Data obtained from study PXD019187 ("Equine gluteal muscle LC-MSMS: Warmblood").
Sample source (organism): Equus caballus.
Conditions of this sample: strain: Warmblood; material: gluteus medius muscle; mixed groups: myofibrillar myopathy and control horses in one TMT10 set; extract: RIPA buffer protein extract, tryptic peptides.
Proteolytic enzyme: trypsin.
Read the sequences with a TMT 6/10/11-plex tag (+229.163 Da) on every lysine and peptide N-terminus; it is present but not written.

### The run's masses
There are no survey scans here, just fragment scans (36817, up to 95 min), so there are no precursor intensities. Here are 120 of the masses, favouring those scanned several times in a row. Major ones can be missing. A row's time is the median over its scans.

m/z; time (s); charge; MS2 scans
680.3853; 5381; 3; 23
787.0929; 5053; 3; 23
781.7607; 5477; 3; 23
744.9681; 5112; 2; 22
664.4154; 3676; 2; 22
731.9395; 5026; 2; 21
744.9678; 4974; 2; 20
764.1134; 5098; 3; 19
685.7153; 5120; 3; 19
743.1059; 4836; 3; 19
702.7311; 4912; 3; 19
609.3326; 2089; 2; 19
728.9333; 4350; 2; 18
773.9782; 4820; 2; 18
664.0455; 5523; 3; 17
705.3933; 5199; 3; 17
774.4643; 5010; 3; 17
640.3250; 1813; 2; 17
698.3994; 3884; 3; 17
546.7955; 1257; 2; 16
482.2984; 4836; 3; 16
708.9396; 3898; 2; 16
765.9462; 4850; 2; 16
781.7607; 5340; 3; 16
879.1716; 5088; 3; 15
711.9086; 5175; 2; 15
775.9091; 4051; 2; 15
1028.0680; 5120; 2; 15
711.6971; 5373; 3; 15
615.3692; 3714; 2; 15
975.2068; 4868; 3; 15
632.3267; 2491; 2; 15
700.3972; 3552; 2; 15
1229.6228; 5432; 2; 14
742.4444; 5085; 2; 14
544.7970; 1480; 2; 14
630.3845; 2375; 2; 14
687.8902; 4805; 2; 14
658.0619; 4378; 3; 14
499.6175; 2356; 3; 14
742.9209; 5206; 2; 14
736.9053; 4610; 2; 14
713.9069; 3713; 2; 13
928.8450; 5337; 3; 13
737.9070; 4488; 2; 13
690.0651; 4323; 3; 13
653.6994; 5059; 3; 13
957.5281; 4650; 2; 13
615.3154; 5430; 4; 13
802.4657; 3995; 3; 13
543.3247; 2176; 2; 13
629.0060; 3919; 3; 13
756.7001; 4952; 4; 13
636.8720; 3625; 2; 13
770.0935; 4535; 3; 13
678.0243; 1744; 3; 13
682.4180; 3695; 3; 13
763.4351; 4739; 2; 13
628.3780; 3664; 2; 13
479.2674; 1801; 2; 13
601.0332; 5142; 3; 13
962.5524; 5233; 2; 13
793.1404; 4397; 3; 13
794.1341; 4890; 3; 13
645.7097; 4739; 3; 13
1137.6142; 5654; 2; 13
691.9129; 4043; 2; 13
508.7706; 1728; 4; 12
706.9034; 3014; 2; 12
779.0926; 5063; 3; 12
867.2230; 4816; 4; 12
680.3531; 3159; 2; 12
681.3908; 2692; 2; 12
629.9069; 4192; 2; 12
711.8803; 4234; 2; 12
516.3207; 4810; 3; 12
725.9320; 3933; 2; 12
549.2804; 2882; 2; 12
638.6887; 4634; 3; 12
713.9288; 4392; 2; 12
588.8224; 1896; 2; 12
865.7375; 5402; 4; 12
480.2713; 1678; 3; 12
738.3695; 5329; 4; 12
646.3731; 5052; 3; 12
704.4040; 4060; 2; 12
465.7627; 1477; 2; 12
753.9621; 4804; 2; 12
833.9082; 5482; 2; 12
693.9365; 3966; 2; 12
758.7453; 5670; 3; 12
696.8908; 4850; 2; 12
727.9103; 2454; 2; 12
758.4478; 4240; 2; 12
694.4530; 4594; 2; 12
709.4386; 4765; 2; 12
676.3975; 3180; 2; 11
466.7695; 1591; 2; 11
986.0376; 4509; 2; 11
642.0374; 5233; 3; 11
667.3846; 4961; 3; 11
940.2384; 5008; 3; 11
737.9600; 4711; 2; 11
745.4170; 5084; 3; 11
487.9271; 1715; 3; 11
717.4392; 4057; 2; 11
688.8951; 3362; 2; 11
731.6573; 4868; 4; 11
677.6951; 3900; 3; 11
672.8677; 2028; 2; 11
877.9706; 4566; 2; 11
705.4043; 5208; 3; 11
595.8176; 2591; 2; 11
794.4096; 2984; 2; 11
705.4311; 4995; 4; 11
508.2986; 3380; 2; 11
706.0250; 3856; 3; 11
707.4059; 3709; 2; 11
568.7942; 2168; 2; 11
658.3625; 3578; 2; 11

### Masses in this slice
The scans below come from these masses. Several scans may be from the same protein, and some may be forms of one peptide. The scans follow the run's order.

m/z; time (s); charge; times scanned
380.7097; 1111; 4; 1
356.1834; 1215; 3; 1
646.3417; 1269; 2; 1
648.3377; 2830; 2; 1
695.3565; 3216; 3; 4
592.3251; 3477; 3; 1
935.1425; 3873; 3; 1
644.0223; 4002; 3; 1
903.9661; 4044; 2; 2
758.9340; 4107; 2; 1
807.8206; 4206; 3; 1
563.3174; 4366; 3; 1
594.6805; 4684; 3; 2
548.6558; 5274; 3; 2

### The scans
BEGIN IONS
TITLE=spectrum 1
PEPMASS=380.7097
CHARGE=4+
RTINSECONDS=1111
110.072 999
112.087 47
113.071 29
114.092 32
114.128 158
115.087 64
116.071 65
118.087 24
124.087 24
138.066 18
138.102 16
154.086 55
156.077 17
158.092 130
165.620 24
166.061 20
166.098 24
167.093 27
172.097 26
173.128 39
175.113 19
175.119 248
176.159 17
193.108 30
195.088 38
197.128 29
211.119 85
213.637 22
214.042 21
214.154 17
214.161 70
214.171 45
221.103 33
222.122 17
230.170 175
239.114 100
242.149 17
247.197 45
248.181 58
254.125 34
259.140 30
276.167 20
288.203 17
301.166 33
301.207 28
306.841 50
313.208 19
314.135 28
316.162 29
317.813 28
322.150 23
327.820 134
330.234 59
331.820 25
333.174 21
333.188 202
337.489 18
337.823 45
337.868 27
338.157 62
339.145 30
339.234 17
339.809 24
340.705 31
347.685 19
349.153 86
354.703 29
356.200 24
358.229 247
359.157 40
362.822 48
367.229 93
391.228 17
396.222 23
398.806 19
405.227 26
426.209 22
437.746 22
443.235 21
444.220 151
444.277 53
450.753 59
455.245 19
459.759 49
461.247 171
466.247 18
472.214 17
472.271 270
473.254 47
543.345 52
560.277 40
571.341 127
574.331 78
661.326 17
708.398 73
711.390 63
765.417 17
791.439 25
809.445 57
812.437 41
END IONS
Labelled peaks:
mz,ion
110.072,imm H
112.087,imm R-17
158.092,y1-17
175.119,y1
211.119,int HT-28
214.154,int LQ-28
221.103,int HT-18
222.122,y4-18^2+
230.170,whole tag
239.114,int HT
242.149,int LQ
259.140,y2-17
276.167,y2
330.234,a1
333.188,y3
347.685,y6-17^2+
354.703,b4^2+
356.200,y6^2+
358.229,b1
396.222,b5-18^2+
405.227,b5^2+
443.235,y4-18
444.220,y4-17
444.277,a2
455.245,b2-17
461.247,y4
466.247,y8-18^2+
472.271,b2
543.345,a3
571.341,b3
574.331,y5
708.398,b4
711.390,y6
791.439,b5-18
809.445,b5
812.437,y7
Plausible peptides:
  QNVHTHLQGTR 0.99
From: Spectrin repeat containing nuclear envelope protein 1 (SYNE1, F6RHE9)

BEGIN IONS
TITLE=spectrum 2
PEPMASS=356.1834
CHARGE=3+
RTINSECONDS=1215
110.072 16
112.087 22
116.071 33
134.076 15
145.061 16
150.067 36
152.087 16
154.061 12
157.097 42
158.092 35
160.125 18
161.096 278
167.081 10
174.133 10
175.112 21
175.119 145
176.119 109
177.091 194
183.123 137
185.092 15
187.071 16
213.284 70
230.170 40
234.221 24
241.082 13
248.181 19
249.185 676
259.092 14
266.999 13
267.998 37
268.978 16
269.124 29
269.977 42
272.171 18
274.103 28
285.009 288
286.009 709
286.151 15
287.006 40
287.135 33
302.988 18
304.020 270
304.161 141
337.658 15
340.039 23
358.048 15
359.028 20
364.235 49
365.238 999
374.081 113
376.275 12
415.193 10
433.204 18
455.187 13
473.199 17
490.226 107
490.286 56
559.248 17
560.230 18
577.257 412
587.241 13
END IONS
Labelled peaks:
mz,ion
112.087,imm R-17
158.092,y1-17
175.119,y1
230.170,whole tag
274.103,int SGE
286.151,y2-18
287.135,y2-17
304.161,y2
337.658,y6^2+
365.238,a1
415.193,y3-18
433.204,y3
473.199,y4-17
490.226,y4
490.286,b2
559.248,y5-18
560.230,y5-17
577.257,y5
Plausible peptides:
  YPSGEER 0.99
From: NADH dehydrogenase [ubiquinone] iron-sulfur protein 8, mitochondrial (NDUFS8, A0A9L0TR49)

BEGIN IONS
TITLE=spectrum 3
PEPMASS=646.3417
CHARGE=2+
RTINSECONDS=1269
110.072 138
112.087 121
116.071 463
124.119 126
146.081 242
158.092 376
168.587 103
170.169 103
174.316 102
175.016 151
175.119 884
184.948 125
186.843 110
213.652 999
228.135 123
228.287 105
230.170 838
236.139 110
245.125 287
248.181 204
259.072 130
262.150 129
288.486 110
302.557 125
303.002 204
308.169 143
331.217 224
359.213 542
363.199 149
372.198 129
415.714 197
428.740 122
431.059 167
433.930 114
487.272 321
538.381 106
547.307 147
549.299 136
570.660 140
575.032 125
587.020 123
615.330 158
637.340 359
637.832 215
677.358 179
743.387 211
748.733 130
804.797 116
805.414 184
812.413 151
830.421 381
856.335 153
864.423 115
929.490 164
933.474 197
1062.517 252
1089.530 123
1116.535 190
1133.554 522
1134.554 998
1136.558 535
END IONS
Labelled peaks:
mz,ion
112.087,imm R-17
158.092,y1-17
175.119,y1
230.170,whole tag
245.125,y2-17
262.150,y2
331.217,a1
359.213,b1
363.199,y3
487.272,b2
549.299,y5
615.330,b3
637.340,p-18^2+
637.832,p-17^2+
677.358,y6
743.387,b4
805.414,y7
812.413,b5-18
830.421,b5
929.490,b6
933.474,y8
Plausible peptides:
  EQQQSVTSR 0.99
From: DnaJ heat shock protein family (Hsp40) member B2 (DNAJB2, A0A3Q2IBX0)

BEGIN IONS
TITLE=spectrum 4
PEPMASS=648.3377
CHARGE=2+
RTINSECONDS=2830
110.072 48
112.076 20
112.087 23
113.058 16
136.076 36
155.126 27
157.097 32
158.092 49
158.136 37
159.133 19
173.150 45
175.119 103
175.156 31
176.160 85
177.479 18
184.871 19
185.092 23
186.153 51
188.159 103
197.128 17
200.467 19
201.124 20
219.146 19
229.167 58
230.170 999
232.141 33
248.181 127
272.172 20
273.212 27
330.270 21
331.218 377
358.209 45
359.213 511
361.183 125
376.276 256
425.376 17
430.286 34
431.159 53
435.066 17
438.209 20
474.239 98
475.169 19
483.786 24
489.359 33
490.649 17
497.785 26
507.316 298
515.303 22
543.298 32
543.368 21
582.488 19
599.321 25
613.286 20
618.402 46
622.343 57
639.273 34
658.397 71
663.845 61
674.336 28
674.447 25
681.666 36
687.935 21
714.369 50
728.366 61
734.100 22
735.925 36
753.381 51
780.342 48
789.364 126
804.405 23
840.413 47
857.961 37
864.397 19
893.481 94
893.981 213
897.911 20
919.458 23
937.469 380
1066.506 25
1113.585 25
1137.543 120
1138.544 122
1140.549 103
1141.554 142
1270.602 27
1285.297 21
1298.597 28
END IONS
Labelled peaks:
mz,ion
230.170,whole tag
331.218,a1
359.213,b1
376.276,y1
431.159,int PSMD
507.316,y2
515.303,a3
543.298,b3
622.343,y3
674.336,b4
753.381,y4
789.364,b5
840.413,y5
919.458,y6-18
937.469,y6
Plausible peptides:
  EPSMDMK 0.99
From: NADH dehydrogenase [ubiquinone] iron-sulfur protein 8, mitochondrial (NDUFS8, A0A9L0TR49)

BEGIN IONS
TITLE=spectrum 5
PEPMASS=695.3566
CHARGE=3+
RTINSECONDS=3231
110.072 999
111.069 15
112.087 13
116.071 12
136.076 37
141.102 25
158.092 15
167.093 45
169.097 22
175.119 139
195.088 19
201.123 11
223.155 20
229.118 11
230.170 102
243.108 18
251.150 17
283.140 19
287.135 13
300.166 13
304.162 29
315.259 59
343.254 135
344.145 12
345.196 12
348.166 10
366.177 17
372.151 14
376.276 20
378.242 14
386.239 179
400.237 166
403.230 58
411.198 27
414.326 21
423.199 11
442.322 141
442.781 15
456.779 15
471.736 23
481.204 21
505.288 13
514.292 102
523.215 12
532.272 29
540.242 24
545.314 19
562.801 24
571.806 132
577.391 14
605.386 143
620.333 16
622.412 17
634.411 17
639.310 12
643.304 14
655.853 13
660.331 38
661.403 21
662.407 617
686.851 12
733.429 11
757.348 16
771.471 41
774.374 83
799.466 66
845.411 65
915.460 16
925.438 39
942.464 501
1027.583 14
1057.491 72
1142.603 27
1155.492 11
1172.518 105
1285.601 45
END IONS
Labelled peaks:
mz,ion
110.072,imm H
112.087,imm R-17
136.076,imm Y
141.102,int PA-28
158.092,y1-17
167.093,int GH-28
169.097,int PA
175.119,y1
195.088,int GH
201.123,int LD-28
223.155,int HL-28
229.118,int LD
230.170,whole tag
243.108,int NQ
251.150,int HL
283.140,int PAN
287.135,y2-17
304.162,y2
315.259,a1
343.254,b1
344.145,int LDD
366.177,int HLD
372.151,int NQE
400.237,b5^2+
403.230,y3
411.198,int PANQ
414.326,a2
423.199,int GHLD
442.322,b2
456.779,b6^2+
471.736,y8^2+
481.204,int HLDD
505.288,b7-18^2+
514.292,b7^2+
532.272,y4
540.242,int PANQE
562.801,b8-18^2+
571.806,b8^2+
577.391,a3
605.386,b3
620.333,b9^2+
634.411,a4
639.310,int PANQEV
643.304,y11^2+
655.853,b10^2+
660.331,y5
662.407,b4
757.348,y6-17
771.471,a5
774.374,y6
799.466,b5
845.411,y7
925.438,y8-17
942.464,y8
1027.583,b7
1057.491,y9
1142.603,b8
1155.492,y10-17
1172.518,y10
1285.601,y11
Plausible peptides:
  IVYGHLDDPANQEVER 0.99
From: Aconitate hydratase, mitochondrial (ACO2, A0A9L0RDF4)

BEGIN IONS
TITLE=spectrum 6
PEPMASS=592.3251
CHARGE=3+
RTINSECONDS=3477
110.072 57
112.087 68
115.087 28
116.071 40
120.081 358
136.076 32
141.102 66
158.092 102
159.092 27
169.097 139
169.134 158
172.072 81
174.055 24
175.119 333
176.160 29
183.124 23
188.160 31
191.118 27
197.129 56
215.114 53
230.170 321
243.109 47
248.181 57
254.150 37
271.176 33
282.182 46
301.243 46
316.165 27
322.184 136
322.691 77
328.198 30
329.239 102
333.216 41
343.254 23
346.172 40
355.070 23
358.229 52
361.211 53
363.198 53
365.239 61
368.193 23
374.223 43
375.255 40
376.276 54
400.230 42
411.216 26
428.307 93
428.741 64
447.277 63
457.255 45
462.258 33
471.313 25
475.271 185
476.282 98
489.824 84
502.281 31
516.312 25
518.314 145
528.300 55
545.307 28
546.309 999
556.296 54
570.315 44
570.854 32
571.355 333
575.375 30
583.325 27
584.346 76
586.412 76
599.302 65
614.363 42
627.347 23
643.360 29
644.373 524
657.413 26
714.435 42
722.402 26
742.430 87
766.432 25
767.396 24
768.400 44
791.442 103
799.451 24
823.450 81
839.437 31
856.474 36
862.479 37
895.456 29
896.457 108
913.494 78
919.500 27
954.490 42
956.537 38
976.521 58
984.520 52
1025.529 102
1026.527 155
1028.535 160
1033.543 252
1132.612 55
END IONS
Labelled peaks:
mz,ion
112.087,imm R-17
120.081,imm F
141.102,int AP-28
158.092,y1-17
169.097,int AP
169.134,int PV-28
172.072,int GGG
175.119,y1
197.129,int PV
230.170,whole tag
243.109,int GGGA
254.150,int PVG
282.182,int PAI
316.165,int AFP
322.691,y6^2+
346.172,y3-17
363.198,y3
368.193,int PVGGG
374.223,b2
447.277,a3
475.271,b3
476.282,y4
518.314,a4
528.300,b4-18
546.309,b4
627.347,y6-17
643.360,b5
644.373,y6
714.435,a6
742.430,b6
791.442,y7
799.451,b7
856.474,b8
862.479,y8
913.494,b9
919.500,y9
976.521,y10
1033.543,y11
1132.612,y12
Plausible peptides:
  GSTAPVGGGAFPAISTR 0.99
From: Protein disulfide-isomerase A6 (PDIA6, A0A9L0RAL3)

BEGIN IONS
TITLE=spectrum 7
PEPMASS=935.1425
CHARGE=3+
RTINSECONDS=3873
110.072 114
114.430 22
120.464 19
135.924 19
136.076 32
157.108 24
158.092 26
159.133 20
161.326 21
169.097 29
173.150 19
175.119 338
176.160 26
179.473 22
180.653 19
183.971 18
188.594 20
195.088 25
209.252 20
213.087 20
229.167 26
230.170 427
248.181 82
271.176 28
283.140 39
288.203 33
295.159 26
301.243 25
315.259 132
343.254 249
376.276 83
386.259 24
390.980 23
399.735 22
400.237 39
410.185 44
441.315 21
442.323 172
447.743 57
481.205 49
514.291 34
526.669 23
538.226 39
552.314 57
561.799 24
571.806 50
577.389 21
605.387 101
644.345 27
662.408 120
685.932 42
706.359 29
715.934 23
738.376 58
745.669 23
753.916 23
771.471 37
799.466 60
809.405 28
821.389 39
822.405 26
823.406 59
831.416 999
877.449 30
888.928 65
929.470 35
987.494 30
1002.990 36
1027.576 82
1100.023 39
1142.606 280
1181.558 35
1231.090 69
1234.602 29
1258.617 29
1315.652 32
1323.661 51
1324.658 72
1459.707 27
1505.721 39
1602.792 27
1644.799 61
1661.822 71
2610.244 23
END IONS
Against scan 5, this peptide measures about 719.36 Da heavier. The peaks in common include that scan's b4, b5, b5^2+, b7, b7^2+, b8, b8^2+ and y1. Moved by the same mass, divided by the ion's charge: scan 5's y8 to 1661.822 (y14 here), y8^2+ to 831.416 (y14^2+ here), y11^2+ to 1002.990 (y17^2+ here).
Labelled peaks:
mz,ion
110.072,imm H
136.076,imm Y
157.108,y1-18
158.092,y1-17
169.097,int PA
175.119,y1
195.088,int GH
213.087,int DP
230.170,whole tag
271.176,y2-17
283.140,int PAN
288.203,y2
315.259,a1
343.254,b1
400.237,b5^2+
442.323,b2
447.743,y7^2+
481.205,int HLDD
514.291,b7^2+
552.314,y4
561.799,y9^2+
571.806,b8^2+
577.389,a3
605.387,b3
662.408,b4
738.376,y6
771.471,a5
799.466,b5
822.405,y14-18^2+
831.416,y14^2+
877.449,y7-17
888.928,y15^2+
929.470,p-17^3+
1002.990,y17^2+
1027.576,b7
1100.023,y19^2+
1142.606,b8
1181.558,y20^2+
1231.090,y21^2+
1234.602,y10-17
1258.617,b20^2+
1644.799,y14-17
1661.822,y14
Plausible peptides:
  IVYGHLDDPANQEVERGETYLR 0.99
From: Aconitate hydratase, mitochondrial (ACO2, A0A9L0RDF4)

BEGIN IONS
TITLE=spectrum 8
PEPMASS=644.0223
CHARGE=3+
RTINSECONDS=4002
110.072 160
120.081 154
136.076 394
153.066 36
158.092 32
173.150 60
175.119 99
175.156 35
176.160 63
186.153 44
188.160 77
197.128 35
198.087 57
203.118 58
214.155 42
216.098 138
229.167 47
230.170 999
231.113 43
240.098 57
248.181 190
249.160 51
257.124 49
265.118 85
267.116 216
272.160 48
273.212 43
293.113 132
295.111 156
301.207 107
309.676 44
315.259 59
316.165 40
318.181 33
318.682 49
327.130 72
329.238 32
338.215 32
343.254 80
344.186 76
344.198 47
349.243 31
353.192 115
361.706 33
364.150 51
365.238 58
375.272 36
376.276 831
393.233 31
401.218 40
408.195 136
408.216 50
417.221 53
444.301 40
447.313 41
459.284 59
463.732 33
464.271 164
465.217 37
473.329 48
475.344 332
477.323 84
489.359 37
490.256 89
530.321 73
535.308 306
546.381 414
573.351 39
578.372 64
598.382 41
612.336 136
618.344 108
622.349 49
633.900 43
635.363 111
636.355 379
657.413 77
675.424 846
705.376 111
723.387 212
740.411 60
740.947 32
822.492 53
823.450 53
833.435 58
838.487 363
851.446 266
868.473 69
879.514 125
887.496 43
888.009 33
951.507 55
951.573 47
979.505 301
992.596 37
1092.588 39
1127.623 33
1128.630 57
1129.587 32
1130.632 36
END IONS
Labelled peaks:
mz,ion
136.076,imm Y
198.087,int SQ-18
216.098,int SQ
230.170,whole tag
257.124,int QQ
265.118,int YE-28
273.212,a1
293.113,int YE
301.207,b1
338.215,y4^2+
364.150,int YEA
376.276,y1
464.271,b2
475.344,y2
535.308,b3
546.381,y3
618.344,b4-18
636.355,b4
657.413,y4-18
675.424,y4
705.376,b5-18
723.387,b5
823.450,a6
833.435,b6-18
838.487,y5
851.446,b6
951.507,a7
951.573,y6
979.505,b7
1092.588,b8
Plausible peptides:
  AYATSQQIYEAVK 0.99
From: MICOS complex subunit (K9K206)

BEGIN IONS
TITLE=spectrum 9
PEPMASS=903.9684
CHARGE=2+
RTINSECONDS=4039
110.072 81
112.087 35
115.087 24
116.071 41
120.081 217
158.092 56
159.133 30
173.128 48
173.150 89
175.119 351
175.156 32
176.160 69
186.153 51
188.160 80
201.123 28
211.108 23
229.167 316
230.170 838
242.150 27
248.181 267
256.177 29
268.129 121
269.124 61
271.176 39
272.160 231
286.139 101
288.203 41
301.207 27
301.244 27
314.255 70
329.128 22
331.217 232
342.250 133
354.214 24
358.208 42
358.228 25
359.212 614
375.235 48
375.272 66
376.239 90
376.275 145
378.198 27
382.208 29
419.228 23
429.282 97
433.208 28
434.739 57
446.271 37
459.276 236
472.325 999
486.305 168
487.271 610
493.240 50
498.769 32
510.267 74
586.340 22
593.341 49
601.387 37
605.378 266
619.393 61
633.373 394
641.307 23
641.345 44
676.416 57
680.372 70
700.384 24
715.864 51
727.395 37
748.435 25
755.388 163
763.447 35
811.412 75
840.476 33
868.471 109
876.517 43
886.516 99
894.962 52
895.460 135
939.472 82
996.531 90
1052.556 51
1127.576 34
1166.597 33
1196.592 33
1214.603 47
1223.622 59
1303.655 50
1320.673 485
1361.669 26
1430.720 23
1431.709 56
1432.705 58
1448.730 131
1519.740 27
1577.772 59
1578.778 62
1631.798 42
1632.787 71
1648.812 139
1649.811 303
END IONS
Labelled peaks:
mz,ion
112.087,imm R-17
120.081,imm F
158.092,y1-17
173.128,int SI-28
175.119,y1
201.123,int SI
230.170,whole tag
242.150,int LQ
269.124,int PGN
271.176,y2-17
272.160,int ASI
288.203,y2
331.217,a1
358.208,y3-17
359.212,b1
375.235,y3
382.208,int PGNL
419.228,int FASI
446.271,y4
459.276,a2
487.271,b2
510.267,int PGNLQ
593.341,y5
641.307,int PGNLQM
641.345,b4
680.372,y6
715.864,y13-18^2+
727.395,a5
755.388,b5
811.412,y7
840.476,a6
868.471,b6
894.962,p-18^2+
895.460,p-17^2+
939.472,y8
996.531,b7
1052.556,y9
1127.576,b8
1166.597,y10
1196.592,b9-18
1214.603,b9
1223.622,y11
1303.655,y12-17
1320.673,y12
1361.669,b10
1430.720,y13-18
1431.709,y13-17
1432.705,b11
1448.730,y13
1519.740,b12
Plausible peptides:
  EQPGNLQMSFASIR 0.99
From: MICOS complex subunit (K9K206)

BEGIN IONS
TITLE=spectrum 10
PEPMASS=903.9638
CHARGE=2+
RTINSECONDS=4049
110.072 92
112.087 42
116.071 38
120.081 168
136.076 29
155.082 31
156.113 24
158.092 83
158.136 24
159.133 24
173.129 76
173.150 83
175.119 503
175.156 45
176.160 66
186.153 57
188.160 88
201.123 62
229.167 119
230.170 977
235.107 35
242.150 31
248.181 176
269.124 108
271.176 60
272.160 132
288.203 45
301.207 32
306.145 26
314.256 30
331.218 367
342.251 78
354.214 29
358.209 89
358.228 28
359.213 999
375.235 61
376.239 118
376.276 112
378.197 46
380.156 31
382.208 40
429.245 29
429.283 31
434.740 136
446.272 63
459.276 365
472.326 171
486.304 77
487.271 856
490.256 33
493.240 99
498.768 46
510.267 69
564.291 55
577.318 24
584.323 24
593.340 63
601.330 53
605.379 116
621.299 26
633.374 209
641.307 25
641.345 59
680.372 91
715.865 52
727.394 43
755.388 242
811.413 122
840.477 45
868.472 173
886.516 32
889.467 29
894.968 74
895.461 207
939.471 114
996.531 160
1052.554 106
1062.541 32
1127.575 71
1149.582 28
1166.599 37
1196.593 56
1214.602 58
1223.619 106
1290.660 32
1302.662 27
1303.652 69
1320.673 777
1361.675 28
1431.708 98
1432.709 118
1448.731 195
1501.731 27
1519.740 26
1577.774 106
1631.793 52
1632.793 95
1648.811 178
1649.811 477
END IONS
The same precursor as scan 9 and at about the same time. The peaks in common include scan 9's y6, y7, y8, y9, y10, y11, y12 and y13.
Labelled peaks:
mz,ion
112.087,imm R-17
120.081,imm F
155.082,int PG
158.092,y1-17
173.129,int SI-28
175.119,y1
201.123,int SI
230.170,whole tag
235.107,int SF
242.150,int LQ
269.124,int PGN
271.176,y2-17
272.160,int ASI
288.203,y2
306.145,int SFA
331.218,a1
358.209,y3-17
359.213,b1
375.235,y3
382.208,int PGNL
429.245,y4-17
446.272,y4
459.276,a2
487.271,b2
510.267,int PGNLQ
584.323,b3
593.340,y5
641.307,int PGNLQM
641.345,b4
680.372,y6
715.865,y13-18^2+
727.394,a5
755.388,b5
811.413,y7
840.477,a6
868.472,b6
894.968,p-18^2+
895.461,p-17^2+
939.471,y8
996.531,b7
1052.554,y9
1127.575,b8
1149.582,y10-17
1166.599,y10
1196.593,b9-18
1214.602,b9
1223.619,y11
1302.662,y12-18
1303.652,y12-17
1320.673,y12
1361.675,b10
1431.708,y13-17
1432.709,b11
1448.731,y13
1501.731,b12-18
1519.740,b12
Plausible peptides:
  EQPGNLQMSFASIR 0.99
From: MICOS complex subunit (K9K206)

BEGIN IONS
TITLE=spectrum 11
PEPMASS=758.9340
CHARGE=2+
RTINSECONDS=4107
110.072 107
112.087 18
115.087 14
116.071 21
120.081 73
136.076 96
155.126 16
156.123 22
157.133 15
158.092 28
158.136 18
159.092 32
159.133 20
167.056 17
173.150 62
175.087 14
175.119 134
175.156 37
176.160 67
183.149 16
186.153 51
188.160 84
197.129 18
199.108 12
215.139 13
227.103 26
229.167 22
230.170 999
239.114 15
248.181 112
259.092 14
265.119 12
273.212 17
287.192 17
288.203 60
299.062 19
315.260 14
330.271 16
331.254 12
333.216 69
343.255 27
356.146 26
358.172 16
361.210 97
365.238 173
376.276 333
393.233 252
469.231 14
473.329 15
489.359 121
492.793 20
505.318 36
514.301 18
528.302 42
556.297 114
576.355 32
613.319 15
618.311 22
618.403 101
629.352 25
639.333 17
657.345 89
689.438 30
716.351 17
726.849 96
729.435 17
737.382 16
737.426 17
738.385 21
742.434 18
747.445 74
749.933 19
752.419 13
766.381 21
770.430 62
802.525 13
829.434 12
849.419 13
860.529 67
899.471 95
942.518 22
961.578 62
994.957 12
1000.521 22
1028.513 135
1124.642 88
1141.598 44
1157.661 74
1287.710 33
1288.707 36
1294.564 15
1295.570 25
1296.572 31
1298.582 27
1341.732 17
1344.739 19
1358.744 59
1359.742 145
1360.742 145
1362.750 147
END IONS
Labelled peaks:
mz,ion
136.076,imm Y
230.170,whole tag
365.238,a1
376.276,y1
393.233,b1
489.359,y2
528.302,a2
556.297,b2
618.403,y3
629.352,a3
639.333,b3-18
657.345,b3
729.435,y4-18
742.434,a4
747.445,y4
749.933,p-18^2+
752.419,b4-18
770.430,b4
860.529,y5
899.471,b5
961.578,y6
1000.521,a6
1028.513,b6
1124.642,y7
1141.598,b7
Plausible peptides:
  YYTLEEIK 0.99
From: Cytochrome b5 (CYB5A, A0A5F5Q070)
Likely co-fragmented peptide: MPEEILAEK (2+), giving y2 505.318, y3 576.355, y4 689.438, b4 716.351, y5 802.525, b5 829.434, b6 942.518, y8 1157.661

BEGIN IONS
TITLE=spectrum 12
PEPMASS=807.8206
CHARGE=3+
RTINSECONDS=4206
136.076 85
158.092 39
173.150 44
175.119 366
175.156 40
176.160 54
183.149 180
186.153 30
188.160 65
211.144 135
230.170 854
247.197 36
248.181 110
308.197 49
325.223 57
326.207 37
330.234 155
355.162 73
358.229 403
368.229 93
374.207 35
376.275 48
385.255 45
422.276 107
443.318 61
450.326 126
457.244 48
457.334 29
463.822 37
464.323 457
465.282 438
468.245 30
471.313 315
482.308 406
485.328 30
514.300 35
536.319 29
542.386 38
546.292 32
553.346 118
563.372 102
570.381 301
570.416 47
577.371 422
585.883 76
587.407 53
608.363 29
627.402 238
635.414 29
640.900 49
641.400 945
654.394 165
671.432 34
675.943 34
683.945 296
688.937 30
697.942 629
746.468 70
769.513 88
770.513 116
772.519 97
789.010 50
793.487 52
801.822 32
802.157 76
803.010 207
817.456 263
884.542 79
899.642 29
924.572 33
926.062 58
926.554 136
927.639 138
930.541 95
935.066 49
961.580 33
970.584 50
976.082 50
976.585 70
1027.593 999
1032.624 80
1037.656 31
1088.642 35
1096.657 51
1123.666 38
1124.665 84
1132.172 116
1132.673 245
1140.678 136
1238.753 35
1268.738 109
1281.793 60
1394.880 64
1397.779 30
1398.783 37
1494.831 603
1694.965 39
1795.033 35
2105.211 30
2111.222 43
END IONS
Labelled peaks:
mz,ion
136.076,imm Y
158.092,y1-17
175.119,y1
183.149,int LP-28
211.144,int LP
230.170,whole tag
308.197,int PPL
330.234,a1
355.162,int PEQ
358.229,b1
368.229,y3-17
374.207,int PIY
385.255,y3
443.318,a2
457.334,int VK
464.323,b4^2+
465.282,y4-17
468.245,int PEQL
471.313,b2
482.308,y4
514.300,y9^2+
536.319,y5-17
542.386,a3
546.292,int PIYTA
553.346,y5
570.381,b3
570.416,int LVK
577.371,b6^2+
641.400,b7^2+
654.394,y6
688.937,b8-18^2+
697.942,b8^2+
746.468,b9^2+
801.822,p-18^3+
802.157,p-17^3+
803.010,b10^2+
817.456,y7
884.542,b11^2+
899.642,a4
926.062,b12-18^2+
926.554,y14^2+
927.639,b4
930.541,y8
935.066,b12^2+
961.580,b13-18^2+
970.584,b13^2+
976.082,y15^2+
976.585,y15^2+ iso1
1027.593,y9
1032.624,y16^2+
1140.678,y10
1268.738,y11
1281.793,b7
1394.880,b8
1397.779,y12
1398.783,y12 iso1
1494.831,y13
Plausible peptides:
  QLVKPEQLPIYTAPPLR 0.99
From: MICOS complex subunit (K9K206)

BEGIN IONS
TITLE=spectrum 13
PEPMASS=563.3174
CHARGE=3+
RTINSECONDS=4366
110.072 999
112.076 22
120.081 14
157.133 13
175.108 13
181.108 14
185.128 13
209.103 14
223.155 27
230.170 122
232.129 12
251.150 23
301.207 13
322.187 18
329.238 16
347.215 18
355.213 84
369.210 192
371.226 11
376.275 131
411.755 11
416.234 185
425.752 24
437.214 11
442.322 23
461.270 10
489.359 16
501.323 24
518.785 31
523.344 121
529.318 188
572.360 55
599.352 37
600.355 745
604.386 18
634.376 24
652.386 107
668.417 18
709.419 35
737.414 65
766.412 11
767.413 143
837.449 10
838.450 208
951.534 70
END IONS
Labelled peaks:
mz,ion
110.072,imm H
120.081,imm F
157.133,int IA-28
181.108,int AH-28
185.128,int IA
209.103,int AH
223.155,int HL-28
230.170,whole tag
251.150,int HL
301.207,b1
322.187,int IAH
369.210,b5^2+
376.275,y1
416.234,b2
425.752,b6^2+
437.214,int DIAH
461.270,b7^2+
501.323,a3
518.785,b8^2+
523.344,y2
529.318,b3
572.360,a4
600.355,b4
634.376,y3-18
652.386,y3
709.419,a5
737.414,b5
767.413,y4
838.450,y5
951.534,y6
Plausible peptides:
  ADIAHLADEFK 0.99
From: Aconitate hydratase, mitochondrial (ACO2, A0A9L0RDF4)

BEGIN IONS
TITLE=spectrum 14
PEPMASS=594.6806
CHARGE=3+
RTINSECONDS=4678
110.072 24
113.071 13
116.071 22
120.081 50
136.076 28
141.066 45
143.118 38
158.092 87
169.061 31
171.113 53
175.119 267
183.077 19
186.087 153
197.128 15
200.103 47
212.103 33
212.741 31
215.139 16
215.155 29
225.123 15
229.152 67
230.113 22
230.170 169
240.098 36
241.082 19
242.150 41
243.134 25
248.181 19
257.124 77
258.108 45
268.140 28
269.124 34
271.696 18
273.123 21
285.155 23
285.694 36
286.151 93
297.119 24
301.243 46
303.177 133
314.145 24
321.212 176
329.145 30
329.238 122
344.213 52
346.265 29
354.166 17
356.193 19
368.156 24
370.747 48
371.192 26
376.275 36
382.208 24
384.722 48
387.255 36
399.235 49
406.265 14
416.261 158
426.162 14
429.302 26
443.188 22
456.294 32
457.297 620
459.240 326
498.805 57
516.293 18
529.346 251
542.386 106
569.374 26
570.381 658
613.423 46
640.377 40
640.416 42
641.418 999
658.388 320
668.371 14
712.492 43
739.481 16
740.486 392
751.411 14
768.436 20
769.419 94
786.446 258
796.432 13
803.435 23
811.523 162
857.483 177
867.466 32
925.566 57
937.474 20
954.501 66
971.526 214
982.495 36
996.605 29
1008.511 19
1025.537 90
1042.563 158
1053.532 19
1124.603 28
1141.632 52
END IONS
Labelled peaks:
mz,ion
158.092,y1-17
175.119,y1
230.170,whole tag
456.294,y4
Plausible peptides:
  GLELLLSQGADPALR 0.60
  AVGLAGTFRAFLSSR 0.05
The evidence is split between these peptides.
From: Ankyrin repeat and LEM domain containing 1 (ANKLE1, F7DSW7), if the peptide is right

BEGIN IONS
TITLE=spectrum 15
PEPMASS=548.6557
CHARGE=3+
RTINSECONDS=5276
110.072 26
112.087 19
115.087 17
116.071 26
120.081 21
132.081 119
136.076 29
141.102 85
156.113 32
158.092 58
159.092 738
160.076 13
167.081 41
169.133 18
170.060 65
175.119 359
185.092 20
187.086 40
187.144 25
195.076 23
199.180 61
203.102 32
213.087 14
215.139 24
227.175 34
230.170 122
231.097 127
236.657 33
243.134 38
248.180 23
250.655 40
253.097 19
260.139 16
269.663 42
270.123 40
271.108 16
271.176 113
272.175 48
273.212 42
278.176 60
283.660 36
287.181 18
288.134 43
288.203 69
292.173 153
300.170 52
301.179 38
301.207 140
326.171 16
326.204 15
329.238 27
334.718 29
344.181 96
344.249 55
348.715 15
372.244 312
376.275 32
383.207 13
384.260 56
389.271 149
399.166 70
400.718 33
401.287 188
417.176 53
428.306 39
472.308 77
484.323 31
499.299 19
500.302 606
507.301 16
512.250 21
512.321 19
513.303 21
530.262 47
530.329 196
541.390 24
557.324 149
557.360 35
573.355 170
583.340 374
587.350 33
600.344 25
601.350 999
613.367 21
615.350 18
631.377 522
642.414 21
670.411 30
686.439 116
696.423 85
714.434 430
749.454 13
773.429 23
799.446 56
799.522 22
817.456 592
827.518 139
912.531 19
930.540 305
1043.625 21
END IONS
Labelled peaks:
mz,ion
112.087,imm R-17
158.092,y1-17
159.092,imm W
175.119,y1
187.144,int TL-28
199.180,int LL-28
203.102,int TE-28
213.087,int TE-18
215.139,int TL
227.175,int LL
230.170,whole tag
231.097,int TE
243.134,int EL
260.139,int WT-28
270.123,int WT-18
271.176,y2-17
272.175,int LW-28
273.212,a1
288.134,int WT
288.203,y2
300.170,int LW
301.207,b1
326.171,int TEL-18
344.181,int TEL
344.249,a2
372.244,b2
384.260,y3-17
399.166,int WTE-18
400.718,y6-17^2+
401.287,y3
417.176,int WTE
472.308,a3
500.302,b3
512.321,y4-18
513.303,y4-17
530.262,int LWTE
530.329,y4
573.355,a4
583.340,b4-18
601.350,b4
613.367,y5-18
631.377,y5
686.439,a5
696.423,b5-18
714.434,b5
799.446,y6-18
799.522,a6
817.456,y6
827.518,b6
912.531,y7-18
930.540,y7
1043.625,y8
Plausible peptides:
  AAQTLLWTELIR 0.99
From: NADH dehydrogenase [ubiquinone] iron-sulfur protein 8, mitochondrial (NDUFS8, A0A9L0TR49)

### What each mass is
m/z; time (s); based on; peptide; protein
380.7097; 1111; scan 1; QNVHTHLQGTR; SYNE1
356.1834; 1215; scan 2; YPSGEER; NDUFS8
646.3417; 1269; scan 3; EQQQSVTSR; DNAJB2
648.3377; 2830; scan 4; EPSMDMK; NDUFS8
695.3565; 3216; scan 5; IVYGHLDDPANQEVER; ACO2
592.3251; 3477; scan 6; GSTAPVGGGAFPAISTR; PDIA6
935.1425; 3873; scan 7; IVYGHLDDPANQEVERGETYLR; ACO2
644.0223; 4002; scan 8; AYATSQQIYEAVK; MICOS complex subunit (K9K206)
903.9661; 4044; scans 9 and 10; EQPGNLQMSFASIR; MICOS complex subunit (K9K206)
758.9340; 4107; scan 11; YYTLEEIK; CYB5A
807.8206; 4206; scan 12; QLVKPEQLPIYTAPPLR; MICOS complex subunit (K9K206)
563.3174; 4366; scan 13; ADIAHLADEFK; ACO2
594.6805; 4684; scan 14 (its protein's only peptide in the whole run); GLELLLSQGADPALR (uncertain); ANKLE1, if the peptide is right (rests on one peptide)
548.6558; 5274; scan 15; AAQTLLWTELIR; NDUFS8

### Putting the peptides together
- Scans 2, 4 and 15: 3 peptides of NADH dehydrogenase [ubiquinone] iron-sulfur protein 8, mitochondrial (NDUFS8, A0A9L0TR49). These scans cover residues 43-49, 55-66 and 104-110 of its 215 residues.
- Scans 5, 7 and 13: 3 peptides of Aconitate hydratase, mitochondrial (ACO2, A0A9L0RDF4). These scans cover residues 100-121 and 344-354 of its 812 residues.
- Scans 8, 9, 10 and 12: 3 peptides of MICOS complex subunit (K9K206). These scans cover residues 29-45, 51-64 and 163-175 of its 263 residues.